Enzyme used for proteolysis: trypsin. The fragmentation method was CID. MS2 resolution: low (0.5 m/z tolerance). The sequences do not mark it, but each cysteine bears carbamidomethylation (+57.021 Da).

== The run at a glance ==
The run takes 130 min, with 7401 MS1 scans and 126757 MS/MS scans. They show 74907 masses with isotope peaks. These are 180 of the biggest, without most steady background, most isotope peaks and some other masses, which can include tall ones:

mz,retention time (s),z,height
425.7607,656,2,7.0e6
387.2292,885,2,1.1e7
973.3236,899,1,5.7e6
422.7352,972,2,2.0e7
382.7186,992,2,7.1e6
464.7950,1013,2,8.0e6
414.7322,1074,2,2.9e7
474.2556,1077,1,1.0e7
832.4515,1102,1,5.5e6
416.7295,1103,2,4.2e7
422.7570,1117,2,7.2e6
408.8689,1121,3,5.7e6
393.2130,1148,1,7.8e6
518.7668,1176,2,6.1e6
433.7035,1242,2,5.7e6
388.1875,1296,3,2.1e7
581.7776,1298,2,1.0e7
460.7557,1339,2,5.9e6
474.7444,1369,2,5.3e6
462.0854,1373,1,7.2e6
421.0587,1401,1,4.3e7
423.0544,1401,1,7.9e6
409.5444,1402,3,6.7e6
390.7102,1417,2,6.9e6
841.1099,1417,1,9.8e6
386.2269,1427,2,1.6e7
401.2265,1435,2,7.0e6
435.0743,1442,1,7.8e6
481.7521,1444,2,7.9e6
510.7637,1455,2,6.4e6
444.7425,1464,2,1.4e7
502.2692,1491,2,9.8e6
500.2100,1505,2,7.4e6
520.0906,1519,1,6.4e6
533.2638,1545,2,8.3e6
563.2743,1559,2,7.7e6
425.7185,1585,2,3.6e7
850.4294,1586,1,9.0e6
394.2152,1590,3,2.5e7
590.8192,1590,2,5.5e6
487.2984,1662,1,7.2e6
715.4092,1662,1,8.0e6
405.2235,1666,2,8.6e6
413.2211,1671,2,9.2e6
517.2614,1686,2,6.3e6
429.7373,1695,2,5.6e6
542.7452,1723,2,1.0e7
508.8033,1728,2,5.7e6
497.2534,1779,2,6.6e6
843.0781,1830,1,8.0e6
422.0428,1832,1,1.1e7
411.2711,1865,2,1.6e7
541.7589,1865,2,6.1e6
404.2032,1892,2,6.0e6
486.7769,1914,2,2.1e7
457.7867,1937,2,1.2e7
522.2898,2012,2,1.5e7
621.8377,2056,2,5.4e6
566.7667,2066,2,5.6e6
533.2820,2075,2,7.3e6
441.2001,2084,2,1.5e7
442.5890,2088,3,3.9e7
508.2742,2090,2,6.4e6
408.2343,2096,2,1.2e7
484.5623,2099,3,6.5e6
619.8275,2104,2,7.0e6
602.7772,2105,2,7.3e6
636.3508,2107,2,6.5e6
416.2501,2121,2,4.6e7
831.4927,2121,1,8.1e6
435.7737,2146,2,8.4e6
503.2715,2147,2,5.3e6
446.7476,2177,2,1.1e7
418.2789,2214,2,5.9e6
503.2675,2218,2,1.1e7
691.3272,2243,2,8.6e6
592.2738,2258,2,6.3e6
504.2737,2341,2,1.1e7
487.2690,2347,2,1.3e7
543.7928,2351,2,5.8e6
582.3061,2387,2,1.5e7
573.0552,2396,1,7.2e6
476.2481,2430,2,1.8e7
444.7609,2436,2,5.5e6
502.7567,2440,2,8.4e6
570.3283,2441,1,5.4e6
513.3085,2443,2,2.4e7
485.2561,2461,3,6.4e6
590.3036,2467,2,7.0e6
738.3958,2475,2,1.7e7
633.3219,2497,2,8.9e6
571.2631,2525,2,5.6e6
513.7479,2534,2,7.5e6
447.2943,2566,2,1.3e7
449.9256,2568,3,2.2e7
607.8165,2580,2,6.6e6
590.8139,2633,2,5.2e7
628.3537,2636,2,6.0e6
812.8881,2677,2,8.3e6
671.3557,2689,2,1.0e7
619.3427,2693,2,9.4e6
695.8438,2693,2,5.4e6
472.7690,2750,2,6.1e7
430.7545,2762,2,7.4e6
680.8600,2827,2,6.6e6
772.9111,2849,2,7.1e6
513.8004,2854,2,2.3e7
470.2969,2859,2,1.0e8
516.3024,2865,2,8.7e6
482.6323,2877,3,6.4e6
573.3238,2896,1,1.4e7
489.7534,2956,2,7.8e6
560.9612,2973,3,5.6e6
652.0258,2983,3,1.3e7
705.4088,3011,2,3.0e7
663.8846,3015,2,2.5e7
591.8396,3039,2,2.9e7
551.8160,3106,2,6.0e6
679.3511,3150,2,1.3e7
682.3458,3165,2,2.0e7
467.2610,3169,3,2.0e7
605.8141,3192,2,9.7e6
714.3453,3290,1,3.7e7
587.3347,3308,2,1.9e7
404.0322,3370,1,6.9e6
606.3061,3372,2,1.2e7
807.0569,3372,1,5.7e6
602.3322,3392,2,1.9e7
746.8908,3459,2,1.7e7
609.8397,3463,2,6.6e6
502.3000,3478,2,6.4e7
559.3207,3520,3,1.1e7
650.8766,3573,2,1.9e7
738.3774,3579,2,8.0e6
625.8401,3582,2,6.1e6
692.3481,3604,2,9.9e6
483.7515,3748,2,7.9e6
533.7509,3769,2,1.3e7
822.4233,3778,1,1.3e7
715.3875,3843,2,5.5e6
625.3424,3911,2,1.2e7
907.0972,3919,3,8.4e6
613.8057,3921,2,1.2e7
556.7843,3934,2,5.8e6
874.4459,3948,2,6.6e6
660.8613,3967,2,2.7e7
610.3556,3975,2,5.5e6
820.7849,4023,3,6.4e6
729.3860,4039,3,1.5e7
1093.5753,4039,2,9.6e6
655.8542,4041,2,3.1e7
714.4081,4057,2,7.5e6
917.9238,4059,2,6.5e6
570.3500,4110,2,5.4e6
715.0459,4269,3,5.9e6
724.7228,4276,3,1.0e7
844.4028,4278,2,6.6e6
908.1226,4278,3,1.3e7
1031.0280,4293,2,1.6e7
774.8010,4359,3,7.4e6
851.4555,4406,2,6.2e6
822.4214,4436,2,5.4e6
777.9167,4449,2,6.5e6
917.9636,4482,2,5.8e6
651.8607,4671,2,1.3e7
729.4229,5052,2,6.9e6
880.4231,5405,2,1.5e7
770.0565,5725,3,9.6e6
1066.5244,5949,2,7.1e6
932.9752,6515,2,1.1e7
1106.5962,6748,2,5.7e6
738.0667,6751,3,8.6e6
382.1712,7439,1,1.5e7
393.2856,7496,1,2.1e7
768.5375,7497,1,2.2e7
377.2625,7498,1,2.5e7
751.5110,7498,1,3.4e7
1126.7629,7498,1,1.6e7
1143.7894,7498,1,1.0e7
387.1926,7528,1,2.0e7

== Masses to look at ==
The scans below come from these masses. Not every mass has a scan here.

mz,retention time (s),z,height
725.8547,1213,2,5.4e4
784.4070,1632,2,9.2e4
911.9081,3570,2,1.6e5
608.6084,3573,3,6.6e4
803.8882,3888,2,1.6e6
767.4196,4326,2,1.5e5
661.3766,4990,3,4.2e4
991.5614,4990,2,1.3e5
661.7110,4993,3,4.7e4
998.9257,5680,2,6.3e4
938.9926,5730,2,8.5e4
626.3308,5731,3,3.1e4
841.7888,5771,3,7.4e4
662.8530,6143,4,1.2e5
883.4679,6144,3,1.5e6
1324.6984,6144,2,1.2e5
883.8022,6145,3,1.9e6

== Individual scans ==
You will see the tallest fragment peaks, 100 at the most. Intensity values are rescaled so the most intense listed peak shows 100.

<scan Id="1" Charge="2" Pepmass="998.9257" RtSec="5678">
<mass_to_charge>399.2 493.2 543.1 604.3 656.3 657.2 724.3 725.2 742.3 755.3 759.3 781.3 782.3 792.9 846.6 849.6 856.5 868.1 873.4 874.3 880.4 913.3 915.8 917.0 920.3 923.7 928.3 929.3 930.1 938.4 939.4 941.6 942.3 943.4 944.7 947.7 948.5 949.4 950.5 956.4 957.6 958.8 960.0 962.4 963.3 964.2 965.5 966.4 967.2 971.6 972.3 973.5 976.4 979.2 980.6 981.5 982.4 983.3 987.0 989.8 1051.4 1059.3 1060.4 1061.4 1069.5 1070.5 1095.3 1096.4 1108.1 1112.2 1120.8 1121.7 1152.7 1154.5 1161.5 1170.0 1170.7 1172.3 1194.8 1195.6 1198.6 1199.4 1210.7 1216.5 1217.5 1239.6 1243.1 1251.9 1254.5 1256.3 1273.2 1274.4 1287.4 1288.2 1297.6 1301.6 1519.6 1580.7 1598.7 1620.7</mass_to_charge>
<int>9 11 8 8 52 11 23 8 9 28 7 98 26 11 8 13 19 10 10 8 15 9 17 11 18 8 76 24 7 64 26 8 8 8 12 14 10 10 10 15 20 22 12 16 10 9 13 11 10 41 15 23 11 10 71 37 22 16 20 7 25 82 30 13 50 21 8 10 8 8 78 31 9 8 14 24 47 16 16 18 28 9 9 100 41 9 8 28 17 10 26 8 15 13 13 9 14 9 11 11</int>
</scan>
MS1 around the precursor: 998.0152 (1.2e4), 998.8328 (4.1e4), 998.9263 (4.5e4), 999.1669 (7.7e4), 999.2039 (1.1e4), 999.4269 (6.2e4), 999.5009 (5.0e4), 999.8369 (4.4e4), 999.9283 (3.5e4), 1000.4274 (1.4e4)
Labelled peaks: y3+ (399.2), y6+ (724.3), y6+ isotope (725.2), y7+ (781.3), y7+ isotope (782.3), b9-H2O+ (920.3), y8+ (928.3), y8+ isotope (929.3), b9+ (938.4), b9+ isotope (939.4), precursor-H2O++ (989.8), b10-H2O+ (1051.4), y9+ (1059.3), y9+ isotope (1060.4), b10+ (1069.5), b10+ isotope (1070.5), b11-H2O+ (1198.6), b11-H2O+ isotope (1199.4), b11+ (1216.5), b11+ isotope (1217.5), y13+ (1519.6), b15-H2O+ (1580.7), b15+ (1598.7), y14+ (1620.7)
Possible peptides:
* FGGDTPYSIMFGPDICGY (90%)

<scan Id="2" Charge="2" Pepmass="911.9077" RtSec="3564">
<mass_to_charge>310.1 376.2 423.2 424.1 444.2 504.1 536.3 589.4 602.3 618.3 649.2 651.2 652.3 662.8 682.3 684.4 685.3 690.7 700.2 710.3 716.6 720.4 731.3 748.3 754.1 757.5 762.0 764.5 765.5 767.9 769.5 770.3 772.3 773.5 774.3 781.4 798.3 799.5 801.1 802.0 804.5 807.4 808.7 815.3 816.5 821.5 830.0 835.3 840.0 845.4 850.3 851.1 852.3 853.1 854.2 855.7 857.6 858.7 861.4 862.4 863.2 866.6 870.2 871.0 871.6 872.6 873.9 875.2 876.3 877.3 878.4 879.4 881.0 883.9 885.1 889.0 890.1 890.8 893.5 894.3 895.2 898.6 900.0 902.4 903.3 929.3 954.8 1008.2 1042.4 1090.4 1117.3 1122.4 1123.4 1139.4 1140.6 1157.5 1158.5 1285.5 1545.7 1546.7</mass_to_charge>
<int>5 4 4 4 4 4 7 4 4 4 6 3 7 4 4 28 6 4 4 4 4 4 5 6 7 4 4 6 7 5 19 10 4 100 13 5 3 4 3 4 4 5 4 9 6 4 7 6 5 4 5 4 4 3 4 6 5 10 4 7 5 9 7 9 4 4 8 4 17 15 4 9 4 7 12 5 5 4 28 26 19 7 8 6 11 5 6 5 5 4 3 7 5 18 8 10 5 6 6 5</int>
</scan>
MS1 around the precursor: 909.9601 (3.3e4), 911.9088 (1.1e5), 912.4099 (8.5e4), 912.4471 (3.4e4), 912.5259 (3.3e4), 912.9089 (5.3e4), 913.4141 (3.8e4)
Labelled peaks: y2+ (310.1), y3+ (424.1), b5-NH3+ (649.2), y5+ (684.4), y5+ isotope (685.3), y12++ (773.5), b6+ (781.4), y6-NH3+ (798.3), y6+ (815.3), y6+ isotope (816.5), b7-H2O+ (876.3), y7+ (929.3), y8+ (1042.4), b9-NH3+ (1122.4), b9-NH3+ isotope (1123.4), b9+ (1139.4), y9+ (1157.5), y9+ isotope (1158.5), y10+ (1285.5), y12+ (1545.7), y12+ isotope (1546.7)
Possible peptides:
* YNPYQDLNMPYNYK (99%)

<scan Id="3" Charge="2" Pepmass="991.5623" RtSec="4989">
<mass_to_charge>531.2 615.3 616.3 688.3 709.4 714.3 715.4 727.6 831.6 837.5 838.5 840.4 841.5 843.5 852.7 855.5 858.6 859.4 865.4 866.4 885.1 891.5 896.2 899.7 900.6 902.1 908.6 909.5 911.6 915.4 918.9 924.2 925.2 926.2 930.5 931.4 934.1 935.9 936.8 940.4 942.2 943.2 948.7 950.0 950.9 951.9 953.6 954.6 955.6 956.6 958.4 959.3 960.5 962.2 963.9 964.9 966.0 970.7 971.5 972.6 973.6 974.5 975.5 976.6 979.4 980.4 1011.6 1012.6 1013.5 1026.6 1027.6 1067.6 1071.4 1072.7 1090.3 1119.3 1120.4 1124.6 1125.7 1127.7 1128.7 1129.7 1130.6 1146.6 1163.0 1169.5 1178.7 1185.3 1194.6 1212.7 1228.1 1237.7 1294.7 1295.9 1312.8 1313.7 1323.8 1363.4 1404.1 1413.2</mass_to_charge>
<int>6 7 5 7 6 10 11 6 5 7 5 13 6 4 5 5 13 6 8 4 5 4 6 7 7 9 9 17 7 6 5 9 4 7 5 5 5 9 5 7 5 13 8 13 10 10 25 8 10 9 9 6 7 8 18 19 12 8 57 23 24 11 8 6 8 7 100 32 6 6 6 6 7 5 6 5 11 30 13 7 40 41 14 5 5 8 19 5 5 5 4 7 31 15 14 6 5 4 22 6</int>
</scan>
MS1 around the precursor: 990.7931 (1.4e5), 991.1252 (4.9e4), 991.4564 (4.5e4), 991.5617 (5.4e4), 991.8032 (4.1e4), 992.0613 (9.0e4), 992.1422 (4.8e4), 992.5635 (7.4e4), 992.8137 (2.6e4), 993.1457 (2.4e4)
Labelled peaks: y5+ (531.2), b7+ (688.3), b9-H2O+ (840.4), y8+ (843.5), b9+ (858.6), b9+ isotope (859.4), b10-H2O+ (953.6), b10-H2O+ isotope (954.6), b10+ (971.5), b10+ isotope (972.6), y10+ (1011.6), y10+ isotope (1012.6), y11+ (1124.6), y11+ isotope (1125.7), y12+ (1237.7), y13+ (1294.7), y13+ isotope (1295.9), b14+ (1323.8)
Possible peptides:
* TSELSAVGLLPAALQGIDVK (90%)

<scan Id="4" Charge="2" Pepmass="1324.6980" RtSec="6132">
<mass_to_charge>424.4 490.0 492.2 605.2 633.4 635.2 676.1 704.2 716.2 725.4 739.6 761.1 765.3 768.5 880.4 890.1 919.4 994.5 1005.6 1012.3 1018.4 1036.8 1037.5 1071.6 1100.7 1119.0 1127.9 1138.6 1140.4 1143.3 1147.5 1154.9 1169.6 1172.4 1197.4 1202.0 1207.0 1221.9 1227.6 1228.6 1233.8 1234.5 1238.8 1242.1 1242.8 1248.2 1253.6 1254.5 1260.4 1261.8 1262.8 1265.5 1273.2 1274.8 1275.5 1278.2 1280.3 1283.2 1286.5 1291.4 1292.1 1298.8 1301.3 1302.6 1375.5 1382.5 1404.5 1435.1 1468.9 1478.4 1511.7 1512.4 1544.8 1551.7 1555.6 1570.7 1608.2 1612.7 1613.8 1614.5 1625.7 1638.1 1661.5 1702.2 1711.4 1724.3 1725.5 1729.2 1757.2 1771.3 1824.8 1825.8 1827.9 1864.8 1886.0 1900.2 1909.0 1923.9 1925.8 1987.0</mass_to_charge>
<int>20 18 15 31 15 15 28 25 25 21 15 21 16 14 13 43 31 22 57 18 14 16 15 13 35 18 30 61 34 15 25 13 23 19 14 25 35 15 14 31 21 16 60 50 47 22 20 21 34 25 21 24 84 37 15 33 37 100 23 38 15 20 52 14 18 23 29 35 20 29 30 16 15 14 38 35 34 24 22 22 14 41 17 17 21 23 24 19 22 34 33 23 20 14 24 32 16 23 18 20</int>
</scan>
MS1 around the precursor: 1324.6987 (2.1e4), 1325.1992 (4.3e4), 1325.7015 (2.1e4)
Labelled peaks: y4+ (492.2), y5+ (605.2), y6+ (704.2), b8+ (725.4), y8+ (890.1), y9+ (1005.6), b11-H2O+ (1018.4), b11+ (1036.8), y21++ (1147.5), y11+ (1253.6), y12+ (1382.5), y13+ (1511.7), y14+ (1612.7), y14+ isotope (1613.8), b16-H2O+ (1625.7), y16+ (1824.8), y16+ isotope (1825.8), b18-H2O+ (1827.9), y17+ (1923.9)
Possible peptides:
* IAAVPSSVVVLTEETFDSVVLDETK (99%)

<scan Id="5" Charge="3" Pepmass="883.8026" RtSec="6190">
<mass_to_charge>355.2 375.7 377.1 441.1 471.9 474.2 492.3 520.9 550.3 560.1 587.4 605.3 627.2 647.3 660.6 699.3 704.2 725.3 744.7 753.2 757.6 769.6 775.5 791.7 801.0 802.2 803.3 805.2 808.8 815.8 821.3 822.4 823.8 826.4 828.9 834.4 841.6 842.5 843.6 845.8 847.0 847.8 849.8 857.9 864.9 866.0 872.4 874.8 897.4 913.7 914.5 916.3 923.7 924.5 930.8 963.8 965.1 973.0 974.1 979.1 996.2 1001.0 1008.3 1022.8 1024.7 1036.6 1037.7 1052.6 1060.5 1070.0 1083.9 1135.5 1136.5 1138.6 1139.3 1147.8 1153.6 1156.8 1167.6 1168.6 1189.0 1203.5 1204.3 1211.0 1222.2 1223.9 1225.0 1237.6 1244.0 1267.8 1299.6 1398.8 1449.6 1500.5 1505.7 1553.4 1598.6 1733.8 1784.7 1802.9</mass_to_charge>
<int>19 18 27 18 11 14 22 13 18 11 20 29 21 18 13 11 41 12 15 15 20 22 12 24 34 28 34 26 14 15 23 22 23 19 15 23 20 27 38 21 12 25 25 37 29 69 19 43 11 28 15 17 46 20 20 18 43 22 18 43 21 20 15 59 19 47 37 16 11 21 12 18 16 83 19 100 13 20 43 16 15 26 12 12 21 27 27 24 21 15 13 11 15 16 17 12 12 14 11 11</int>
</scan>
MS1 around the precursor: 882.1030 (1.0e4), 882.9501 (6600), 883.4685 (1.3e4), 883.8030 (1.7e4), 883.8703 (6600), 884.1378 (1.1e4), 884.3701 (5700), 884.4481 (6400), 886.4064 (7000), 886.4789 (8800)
Labelled peaks: b4+ (355.2), y3+ (377.1), y4-H2O+ (474.2), y4+ (492.3), y5+ (605.3), y6+ (704.2), b8+ (725.3), y7+ (803.3), y8-H2O+ (872.4), b18++ or b10+ (923.7), b19++ (973.0), b20++ (1022.8), b11+ (1036.6), b11+ isotope (1037.7), y10-NH3+ (1135.5), y21-H2O++ (1138.6), y21++ (1147.8)
Possible peptides:
* IAAVPSSVVVLTEETFDSVVLDETK with an M+1 precursor (90%)

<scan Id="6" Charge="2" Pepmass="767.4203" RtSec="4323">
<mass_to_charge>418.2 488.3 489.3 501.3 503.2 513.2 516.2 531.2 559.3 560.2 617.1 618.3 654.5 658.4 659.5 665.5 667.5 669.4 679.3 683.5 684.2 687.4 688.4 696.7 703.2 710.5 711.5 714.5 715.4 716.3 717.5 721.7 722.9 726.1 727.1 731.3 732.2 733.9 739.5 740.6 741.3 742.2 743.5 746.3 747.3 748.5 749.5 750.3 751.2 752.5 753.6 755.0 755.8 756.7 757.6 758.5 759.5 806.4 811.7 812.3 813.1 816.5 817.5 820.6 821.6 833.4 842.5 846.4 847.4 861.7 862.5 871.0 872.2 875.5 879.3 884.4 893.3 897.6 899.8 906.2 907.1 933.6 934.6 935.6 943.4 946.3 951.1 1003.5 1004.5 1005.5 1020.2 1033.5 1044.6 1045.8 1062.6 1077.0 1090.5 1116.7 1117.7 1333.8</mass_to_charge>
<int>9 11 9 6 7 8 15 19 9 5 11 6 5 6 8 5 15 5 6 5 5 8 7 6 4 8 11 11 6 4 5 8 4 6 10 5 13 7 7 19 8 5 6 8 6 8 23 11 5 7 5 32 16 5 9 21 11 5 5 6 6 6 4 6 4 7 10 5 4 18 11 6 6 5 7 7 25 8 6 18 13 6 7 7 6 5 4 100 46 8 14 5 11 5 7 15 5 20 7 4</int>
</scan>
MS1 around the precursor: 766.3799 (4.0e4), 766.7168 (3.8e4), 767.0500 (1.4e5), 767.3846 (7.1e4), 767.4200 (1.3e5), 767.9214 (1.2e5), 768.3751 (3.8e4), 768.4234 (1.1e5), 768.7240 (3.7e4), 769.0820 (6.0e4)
Labelled peaks: b4+ (418.2), y5+ (501.3), a5+ (503.2), b5-H2O+ (513.2), b5+ (531.2), y12++ (667.5), y7+ (743.5), precursor-H2O++ (758.5), y9+ (1003.5), y9+ isotope (1004.5), b9+ (1033.5), b10+ (1090.5), y10+ (1116.7), y10+ isotope (1117.7), y12+ (1333.8)
Possible peptides:
* LSGCLPYELGLLAK (99%)

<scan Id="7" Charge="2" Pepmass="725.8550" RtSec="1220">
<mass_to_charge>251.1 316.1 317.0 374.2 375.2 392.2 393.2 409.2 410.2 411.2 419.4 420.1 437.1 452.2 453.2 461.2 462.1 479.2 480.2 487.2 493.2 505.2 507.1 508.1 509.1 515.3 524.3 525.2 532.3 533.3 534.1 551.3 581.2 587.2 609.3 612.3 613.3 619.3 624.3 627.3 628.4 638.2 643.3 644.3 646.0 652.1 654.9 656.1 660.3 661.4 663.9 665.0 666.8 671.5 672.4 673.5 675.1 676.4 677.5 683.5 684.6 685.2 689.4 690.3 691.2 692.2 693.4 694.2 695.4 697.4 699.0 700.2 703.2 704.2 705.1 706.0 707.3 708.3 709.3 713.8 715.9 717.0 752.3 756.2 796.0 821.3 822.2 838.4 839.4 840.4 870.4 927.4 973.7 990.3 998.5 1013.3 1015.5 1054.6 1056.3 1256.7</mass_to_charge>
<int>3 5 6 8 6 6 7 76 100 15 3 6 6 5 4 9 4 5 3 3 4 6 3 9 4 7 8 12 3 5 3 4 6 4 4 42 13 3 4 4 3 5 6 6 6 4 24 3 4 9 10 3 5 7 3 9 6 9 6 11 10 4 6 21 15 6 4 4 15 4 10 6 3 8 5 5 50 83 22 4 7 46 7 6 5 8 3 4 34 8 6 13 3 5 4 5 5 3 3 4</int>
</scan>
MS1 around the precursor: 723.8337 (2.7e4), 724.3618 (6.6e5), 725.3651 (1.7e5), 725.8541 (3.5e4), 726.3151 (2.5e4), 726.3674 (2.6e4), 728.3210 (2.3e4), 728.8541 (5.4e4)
Labelled peaks: y4+ (515.3), b7+ (524.3), b8+ (581.2), y5+ (612.3), y5+ isotope (613.3), b9+ (638.2), y15++ (654.9), y16++ (690.3), b10+ (695.4), y6+ (699.0), y6+ isotope (700.2), precursor-H2O++ (717.0), b11+ (752.3), b12-H2O+ (821.3), b12-H2O+ isotope (822.2), b12+ (839.4), b12+ isotope (840.4), y9+ (870.4), y10+ (927.4), y11+ (998.5), b14-H2O+ (1015.5)
Possible peptides:
* AAPAAAAGGGGSPPQDR (99%)

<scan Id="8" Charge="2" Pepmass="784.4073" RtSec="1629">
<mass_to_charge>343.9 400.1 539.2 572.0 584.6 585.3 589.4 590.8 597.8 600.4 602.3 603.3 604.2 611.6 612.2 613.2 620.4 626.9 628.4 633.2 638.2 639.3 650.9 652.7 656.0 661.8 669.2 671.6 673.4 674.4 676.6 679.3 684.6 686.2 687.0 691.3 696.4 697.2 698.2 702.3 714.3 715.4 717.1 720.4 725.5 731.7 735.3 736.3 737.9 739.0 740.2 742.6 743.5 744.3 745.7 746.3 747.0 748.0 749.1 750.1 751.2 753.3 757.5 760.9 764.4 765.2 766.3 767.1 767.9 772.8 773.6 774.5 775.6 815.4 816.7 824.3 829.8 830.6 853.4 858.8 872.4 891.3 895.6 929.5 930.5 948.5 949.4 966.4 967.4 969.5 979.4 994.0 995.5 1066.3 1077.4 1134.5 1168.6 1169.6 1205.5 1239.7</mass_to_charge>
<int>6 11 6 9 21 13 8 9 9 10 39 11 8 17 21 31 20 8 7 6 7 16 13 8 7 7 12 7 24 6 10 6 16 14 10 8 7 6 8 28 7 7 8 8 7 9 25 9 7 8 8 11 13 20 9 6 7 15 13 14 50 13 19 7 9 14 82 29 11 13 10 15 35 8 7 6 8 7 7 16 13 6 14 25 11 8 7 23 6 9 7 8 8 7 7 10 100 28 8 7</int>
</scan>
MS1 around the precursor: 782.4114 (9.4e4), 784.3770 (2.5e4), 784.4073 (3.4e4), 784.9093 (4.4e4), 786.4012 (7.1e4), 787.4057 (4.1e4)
Labelled peaks: b5+ (400.1), y6+ (602.3), y6+ isotope (603.3), y15++ (620.4), b8+ (639.3), y16++ (656.0), y7+ (673.4), y7+ isotope (674.4), y17++ (691.3), b9+ (696.4), y8+ (744.3), precursor-H2O++ (775.6), y9+ (815.4), b11+ (824.3), y10+ (872.4), b12+ (895.6), y11+ (929.5), y11+ isotope (930.5), b13-H2O+ (948.5), b13+ (966.4), b13+ isotope (967.4), b15+ (1134.5), y14+ (1168.6), y14+ isotope (1169.6), b16+ (1205.5), y15+ (1239.7)
Possible peptides:
* VSAAAPAAGGAAAPAAESK (99%)

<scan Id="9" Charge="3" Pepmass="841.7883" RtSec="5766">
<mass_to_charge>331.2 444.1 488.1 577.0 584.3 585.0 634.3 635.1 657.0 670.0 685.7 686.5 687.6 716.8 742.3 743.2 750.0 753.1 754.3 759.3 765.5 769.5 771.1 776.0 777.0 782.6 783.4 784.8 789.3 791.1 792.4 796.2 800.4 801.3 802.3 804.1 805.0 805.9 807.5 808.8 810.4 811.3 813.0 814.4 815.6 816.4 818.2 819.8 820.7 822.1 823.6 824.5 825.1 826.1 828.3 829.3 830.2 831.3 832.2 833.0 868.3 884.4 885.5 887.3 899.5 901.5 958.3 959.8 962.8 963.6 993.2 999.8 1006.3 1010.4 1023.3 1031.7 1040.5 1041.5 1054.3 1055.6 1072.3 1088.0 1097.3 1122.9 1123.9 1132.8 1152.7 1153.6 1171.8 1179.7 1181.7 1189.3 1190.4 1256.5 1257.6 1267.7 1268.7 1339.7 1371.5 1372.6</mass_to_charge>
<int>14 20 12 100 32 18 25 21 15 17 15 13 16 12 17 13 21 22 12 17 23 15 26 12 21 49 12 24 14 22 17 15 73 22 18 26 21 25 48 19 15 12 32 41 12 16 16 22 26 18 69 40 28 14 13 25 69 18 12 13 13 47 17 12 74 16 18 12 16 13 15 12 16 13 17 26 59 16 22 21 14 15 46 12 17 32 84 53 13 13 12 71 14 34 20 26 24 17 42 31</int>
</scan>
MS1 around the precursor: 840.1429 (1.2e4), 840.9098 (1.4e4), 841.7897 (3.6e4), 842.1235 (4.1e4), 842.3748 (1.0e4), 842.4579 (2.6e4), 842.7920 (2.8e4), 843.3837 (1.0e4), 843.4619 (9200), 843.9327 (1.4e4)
Labelled peaks: y3+ (331.2), y4+ (444.1), y11++ (577.0), y12++ (634.3), y13++ (670.0), b7+ (771.1), y15++ (777.0), y7+ (800.4), y7+ isotope (801.3), b16++ (813.0), y16++ (820.7), b8+ (884.4), b8+ isotope (885.5), y8+ (899.5), b20++ (1040.5), b21++ (1097.3), b22++ (1132.8), y11+ (1152.7), y11+ isotope (1153.6), b23++ (1189.3), b12+ (1256.5), b12+ isotope (1257.6), y12+ (1267.7), y12+ isotope (1268.7), b13+ (1371.5), b13+ isotope (1372.6)
Possible peptides:
* QLDELGDISTLADPGVVDQLIALK (99%)

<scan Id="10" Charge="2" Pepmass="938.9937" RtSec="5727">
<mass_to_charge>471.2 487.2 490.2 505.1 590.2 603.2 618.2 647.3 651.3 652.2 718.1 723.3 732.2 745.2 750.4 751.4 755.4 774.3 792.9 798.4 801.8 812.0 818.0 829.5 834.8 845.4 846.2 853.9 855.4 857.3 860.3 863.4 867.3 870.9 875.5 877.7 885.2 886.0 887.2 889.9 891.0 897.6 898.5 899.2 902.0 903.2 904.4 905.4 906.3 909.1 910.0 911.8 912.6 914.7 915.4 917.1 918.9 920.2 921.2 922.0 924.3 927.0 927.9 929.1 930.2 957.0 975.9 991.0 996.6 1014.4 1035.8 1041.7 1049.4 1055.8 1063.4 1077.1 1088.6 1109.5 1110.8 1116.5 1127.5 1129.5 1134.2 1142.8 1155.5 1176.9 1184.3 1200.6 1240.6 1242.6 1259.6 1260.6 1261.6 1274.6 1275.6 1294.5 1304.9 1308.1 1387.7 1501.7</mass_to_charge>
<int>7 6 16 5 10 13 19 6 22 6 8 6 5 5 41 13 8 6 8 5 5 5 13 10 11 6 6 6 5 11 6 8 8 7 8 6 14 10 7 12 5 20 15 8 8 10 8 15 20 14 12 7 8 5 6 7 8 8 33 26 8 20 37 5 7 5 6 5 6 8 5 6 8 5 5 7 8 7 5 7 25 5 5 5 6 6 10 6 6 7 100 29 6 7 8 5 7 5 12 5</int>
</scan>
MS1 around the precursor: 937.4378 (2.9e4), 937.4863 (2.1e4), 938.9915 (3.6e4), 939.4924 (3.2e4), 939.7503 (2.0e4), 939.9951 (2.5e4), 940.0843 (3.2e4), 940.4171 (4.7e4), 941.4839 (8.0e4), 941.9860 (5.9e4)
Labelled peaks: b4-H2O+ (487.2), y4+ (490.2), b4+ (505.1), a5+ (590.2), y5+ (603.2), b5+ (618.2), y6+ (750.4), y6+ isotope (751.4), y14++ (818.0), y7-H2O+ (845.4), y7+ (863.4), a8+ (915.4), b9+ (1014.4), y9+ (1049.4), b10-H2O+ (1109.5), b10+ (1127.5), y11-NH3+ (1242.6), y11+ (1259.6), y11+ isotope (1260.6), b11+ (1274.6), b12+ (1387.7), b13+ (1501.7)
Possible peptides:
* ELFDLPLDAIFINSNR (99%)

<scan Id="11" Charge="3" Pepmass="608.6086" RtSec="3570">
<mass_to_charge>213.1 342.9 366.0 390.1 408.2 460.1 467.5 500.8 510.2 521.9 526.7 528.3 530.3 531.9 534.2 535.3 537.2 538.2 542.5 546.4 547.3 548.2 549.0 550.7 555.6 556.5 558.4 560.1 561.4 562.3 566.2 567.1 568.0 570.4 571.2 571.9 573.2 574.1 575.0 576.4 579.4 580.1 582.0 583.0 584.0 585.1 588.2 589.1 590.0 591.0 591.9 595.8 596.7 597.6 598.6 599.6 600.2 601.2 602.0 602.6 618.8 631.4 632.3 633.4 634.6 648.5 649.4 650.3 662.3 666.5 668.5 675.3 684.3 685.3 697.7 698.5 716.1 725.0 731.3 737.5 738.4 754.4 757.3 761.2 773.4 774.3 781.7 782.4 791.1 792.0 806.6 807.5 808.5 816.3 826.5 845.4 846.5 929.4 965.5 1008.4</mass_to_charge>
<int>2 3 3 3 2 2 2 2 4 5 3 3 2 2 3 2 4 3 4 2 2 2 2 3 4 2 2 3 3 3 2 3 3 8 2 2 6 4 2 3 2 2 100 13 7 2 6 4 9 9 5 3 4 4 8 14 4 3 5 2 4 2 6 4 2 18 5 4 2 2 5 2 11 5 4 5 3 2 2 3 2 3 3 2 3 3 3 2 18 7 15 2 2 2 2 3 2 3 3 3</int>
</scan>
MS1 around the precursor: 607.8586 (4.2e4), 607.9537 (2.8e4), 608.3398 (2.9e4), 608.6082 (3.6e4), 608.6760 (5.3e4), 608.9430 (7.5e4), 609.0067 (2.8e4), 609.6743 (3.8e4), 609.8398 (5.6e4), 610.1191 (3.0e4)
Labelled peaks: b9++ or y9-H2O++ (570.4), y5+ (684.3), y5+ isotope (685.3), y7+ (929.4), b8+ (1008.4)
Possible peptides:
* YNPYQDLNMPYNYK with an M+1 precursor (80%)
* something unlisted (20%)

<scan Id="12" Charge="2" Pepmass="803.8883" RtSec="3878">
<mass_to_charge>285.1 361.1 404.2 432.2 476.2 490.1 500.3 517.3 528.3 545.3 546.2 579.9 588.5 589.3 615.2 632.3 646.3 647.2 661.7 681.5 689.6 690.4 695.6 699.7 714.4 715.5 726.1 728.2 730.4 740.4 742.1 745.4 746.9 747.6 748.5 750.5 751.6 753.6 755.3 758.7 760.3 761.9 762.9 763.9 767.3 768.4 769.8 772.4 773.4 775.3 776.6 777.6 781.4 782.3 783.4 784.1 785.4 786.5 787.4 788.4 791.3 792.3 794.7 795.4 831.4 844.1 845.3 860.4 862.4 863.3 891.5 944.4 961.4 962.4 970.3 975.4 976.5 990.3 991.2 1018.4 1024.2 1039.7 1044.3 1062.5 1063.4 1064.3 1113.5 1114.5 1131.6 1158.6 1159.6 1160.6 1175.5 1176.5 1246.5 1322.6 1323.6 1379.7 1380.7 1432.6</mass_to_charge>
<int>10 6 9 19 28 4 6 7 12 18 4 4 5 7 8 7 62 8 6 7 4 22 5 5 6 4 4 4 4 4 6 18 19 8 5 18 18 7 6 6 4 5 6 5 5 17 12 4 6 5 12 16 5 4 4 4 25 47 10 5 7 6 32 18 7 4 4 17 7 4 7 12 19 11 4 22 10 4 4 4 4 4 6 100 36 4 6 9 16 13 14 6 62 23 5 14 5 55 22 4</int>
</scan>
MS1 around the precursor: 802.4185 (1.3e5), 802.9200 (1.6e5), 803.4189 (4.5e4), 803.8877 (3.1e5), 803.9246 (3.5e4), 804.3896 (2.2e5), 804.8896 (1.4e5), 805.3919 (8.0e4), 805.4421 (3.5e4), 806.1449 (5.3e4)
Labelled peaks: b3+ (285.1), y3+ (361.1), a4+ (404.2), b4+ (432.2), y4+ (476.2), a5+ (517.3), b5-NH3+ (528.3), b5+ (545.3), b5+ isotope (546.2), y5+ (589.3), b6+ (632.3), y6+ (646.3), y6+ isotope (647.2), y13++ (690.4), b7-NH3+ (730.4), y7+ (745.4), y14++ (746.9), precursor-H2O++ (794.7), b8-NH3+ (845.3), y8+ (860.4), b8+ (862.4), b8+ isotope (863.3), b9-NH3+ (944.4), b9+ (961.4), b9+ isotope (962.4), y9+ (975.4), y9+ isotope (976.5), y10+ (1062.5), y10+ isotope (1063.4), b11-H2O+ (1113.5), b11-NH3+ (1114.5), b11+ (1131.6), y11-NH3+ (1158.6), y11+ (1175.5), y11+ isotope (1176.5), b12+ (1246.5), y12+ (1322.6), y12+ isotope (1323.6), y13+ (1379.7), y13+ isotope (1380.7), b14+ (1432.6)
Possible peptides:
* NIGFISDDVGLDADR (99%)

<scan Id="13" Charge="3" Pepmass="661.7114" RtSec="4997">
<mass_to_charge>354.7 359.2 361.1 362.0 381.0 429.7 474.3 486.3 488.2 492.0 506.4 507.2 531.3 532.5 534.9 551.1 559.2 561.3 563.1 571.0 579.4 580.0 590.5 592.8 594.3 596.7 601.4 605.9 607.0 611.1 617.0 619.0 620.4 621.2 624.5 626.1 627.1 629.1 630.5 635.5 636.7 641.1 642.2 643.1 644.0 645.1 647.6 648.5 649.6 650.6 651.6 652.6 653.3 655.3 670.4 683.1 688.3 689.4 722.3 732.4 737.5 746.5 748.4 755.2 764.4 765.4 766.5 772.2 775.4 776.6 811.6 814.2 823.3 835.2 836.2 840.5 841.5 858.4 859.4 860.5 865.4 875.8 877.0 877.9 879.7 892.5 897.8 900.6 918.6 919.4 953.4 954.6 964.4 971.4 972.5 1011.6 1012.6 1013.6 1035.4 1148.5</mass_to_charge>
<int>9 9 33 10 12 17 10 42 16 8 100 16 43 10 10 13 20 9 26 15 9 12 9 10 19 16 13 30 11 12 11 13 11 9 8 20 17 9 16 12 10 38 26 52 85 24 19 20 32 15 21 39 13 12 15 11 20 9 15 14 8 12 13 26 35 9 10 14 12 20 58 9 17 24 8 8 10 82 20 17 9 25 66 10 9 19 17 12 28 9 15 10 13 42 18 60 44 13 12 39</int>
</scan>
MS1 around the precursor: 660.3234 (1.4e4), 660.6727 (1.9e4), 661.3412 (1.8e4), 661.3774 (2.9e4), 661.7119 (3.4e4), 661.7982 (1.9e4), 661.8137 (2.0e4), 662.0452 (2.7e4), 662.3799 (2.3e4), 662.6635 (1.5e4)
Labelled peaks: y3+ (361.1), y3+ isotope (362.0), y4+ (474.3), b10++ (486.3), y10++ (506.4), y5+ (531.3), y5+ isotope (532.5), b11++ (534.9), y11++ (563.1), b13++ (605.9), b7+ (688.3), b7+ isotope (689.4), y16++ (776.6), b17++ (811.6), b9-H2O+ (840.5), b9+ (858.4), b9+ isotope (859.4), b19++ (918.6), b10+ (971.4), b10+ isotope (972.5), y10+ (1011.6), y10+ isotope (1012.6)
Possible peptides:
* TSELSAVGLLPAALQGIDVK with an M+1 precursor (99%)

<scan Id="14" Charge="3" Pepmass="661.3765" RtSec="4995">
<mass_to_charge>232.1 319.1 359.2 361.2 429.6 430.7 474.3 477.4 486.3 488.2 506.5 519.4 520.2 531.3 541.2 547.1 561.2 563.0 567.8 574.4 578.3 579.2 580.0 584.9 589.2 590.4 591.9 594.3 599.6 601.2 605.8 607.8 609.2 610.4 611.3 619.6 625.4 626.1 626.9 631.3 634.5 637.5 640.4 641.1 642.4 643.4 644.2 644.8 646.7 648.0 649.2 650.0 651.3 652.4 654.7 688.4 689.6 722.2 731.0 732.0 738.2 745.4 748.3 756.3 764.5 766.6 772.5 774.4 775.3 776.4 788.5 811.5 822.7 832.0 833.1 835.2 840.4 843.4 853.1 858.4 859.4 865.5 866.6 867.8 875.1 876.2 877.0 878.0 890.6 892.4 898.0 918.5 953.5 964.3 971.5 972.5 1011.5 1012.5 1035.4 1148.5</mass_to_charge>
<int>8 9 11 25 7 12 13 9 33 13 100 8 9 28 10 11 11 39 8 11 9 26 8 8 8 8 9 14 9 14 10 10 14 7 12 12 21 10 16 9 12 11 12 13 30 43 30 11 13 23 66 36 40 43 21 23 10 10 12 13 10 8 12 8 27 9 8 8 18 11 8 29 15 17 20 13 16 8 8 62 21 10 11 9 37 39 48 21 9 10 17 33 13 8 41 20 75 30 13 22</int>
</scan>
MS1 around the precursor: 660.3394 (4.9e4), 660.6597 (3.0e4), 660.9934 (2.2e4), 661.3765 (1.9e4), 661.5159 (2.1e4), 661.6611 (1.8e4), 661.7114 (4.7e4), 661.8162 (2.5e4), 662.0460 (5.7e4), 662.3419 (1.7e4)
The same neutral mass as scan 3, in a different charge state and at about the same time. Shared peaks include that scan's b9+, b10+, y5+, y8+ and y10+.
Labelled peaks: y3+ (361.2), b9++ (429.6), y4+ (474.3), b10++ (486.3), y10++ (506.5), y5+ (531.3), y11++ (563.0), b6+ (589.2), b13++ (605.8), y12++ (619.6), y13++ (648.0), b7+ or y14-H2O++ (688.4), b8+ (745.4), y7+ (772.5), b17++ (811.5), y17++ (833.1), b9-H2O+ (840.4), y8+ (843.4), b9+ (858.4), b9+ isotope (859.4), b19++ (918.5), b10-H2O+ (953.5), b10+ (971.5), b10+ isotope (972.5), y10+ (1011.5), y10+ isotope (1012.5)
Possible peptides:
* TSELSAVGLLPAALQGIDVK (99%)

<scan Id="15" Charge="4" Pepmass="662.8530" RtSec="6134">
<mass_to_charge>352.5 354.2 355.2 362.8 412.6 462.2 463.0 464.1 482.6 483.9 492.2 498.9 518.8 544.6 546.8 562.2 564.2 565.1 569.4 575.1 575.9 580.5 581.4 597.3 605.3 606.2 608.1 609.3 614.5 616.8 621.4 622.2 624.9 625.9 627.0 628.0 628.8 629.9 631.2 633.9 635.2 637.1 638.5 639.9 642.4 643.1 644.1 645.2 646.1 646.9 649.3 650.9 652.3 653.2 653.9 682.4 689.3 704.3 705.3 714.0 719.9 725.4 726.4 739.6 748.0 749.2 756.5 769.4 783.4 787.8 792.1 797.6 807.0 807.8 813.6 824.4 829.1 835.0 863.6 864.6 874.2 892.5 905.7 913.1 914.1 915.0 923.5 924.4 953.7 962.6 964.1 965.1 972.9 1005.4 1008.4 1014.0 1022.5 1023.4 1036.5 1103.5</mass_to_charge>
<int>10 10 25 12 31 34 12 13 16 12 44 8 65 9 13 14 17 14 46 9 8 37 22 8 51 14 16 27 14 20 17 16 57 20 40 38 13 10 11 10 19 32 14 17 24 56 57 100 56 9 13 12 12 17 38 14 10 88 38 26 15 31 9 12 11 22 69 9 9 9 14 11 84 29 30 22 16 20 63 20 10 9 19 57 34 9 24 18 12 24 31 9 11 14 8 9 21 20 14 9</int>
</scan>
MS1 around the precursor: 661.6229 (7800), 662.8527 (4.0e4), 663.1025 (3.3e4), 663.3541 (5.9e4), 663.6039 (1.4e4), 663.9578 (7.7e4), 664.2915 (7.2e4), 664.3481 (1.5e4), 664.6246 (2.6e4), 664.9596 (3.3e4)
Same neutral mass as scan 4, at another charge and at about the same time. Shared peaks include scan 4's b8+, b11+, y4+, y5+, y6+ and y9+.
Labelled peaks: b4+ (355.2), y4+ (492.2), b12++ (569.4), y5+ (605.3), y5+ isotope (606.2), b13-H2O++ (624.9), b13++ (633.9), y6+ (704.3), y6+ isotope (705.3), b8+ (725.4), b8+ isotope (726.4), y13++ (756.5), y14++ (807.0), b16-H2O++ (813.6), b9+ (824.4), y15++ (863.6), y16++ (913.1), b10+ or b18++ (923.5), y17++ (962.6), b19-H2O++ (964.1), y9+ (1005.4), b20++ (1022.5), b11+ (1036.5)
Possible peptides:
* IAAVPSSVVVLTEETFDSVVLDETK (99%)

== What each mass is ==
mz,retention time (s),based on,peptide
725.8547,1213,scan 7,AAPAAAAGGGGSPPQDR
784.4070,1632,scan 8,VSAAAPAAGGAAAPAAESK
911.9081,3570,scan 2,YNPYQDLNMPYNYK
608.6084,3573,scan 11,YNPYQDLNMPYNYK with an M+1 precursor (uncertain)
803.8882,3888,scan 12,NIGFISDDVGLDADR
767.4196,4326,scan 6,LSGCLPYELGLLAK
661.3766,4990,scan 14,TSELSAVGLLPAALQGIDVK
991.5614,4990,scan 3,TSELSAVGLLPAALQGIDVK
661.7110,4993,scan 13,TSELSAVGLLPAALQGIDVK with an M+1 precursor
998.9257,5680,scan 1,FGGDTPYSIMFGPDICGY
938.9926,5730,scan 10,ELFDLPLDAIFINSNR
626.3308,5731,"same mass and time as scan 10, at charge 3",ELFDLPLDAIFINSNR
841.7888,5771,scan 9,QLDELGDISTLADPGVVDQLIALK
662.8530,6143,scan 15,IAAVPSSVVVLTEETFDSVVLDETK
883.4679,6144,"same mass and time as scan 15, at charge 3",IAAVPSSVVVLTEETFDSVVLDETK
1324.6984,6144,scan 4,IAAVPSSVVVLTEETFDSVVLDETK
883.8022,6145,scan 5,IAAVPSSVVVLTEETFDSVVLDETK with an M+1 precursor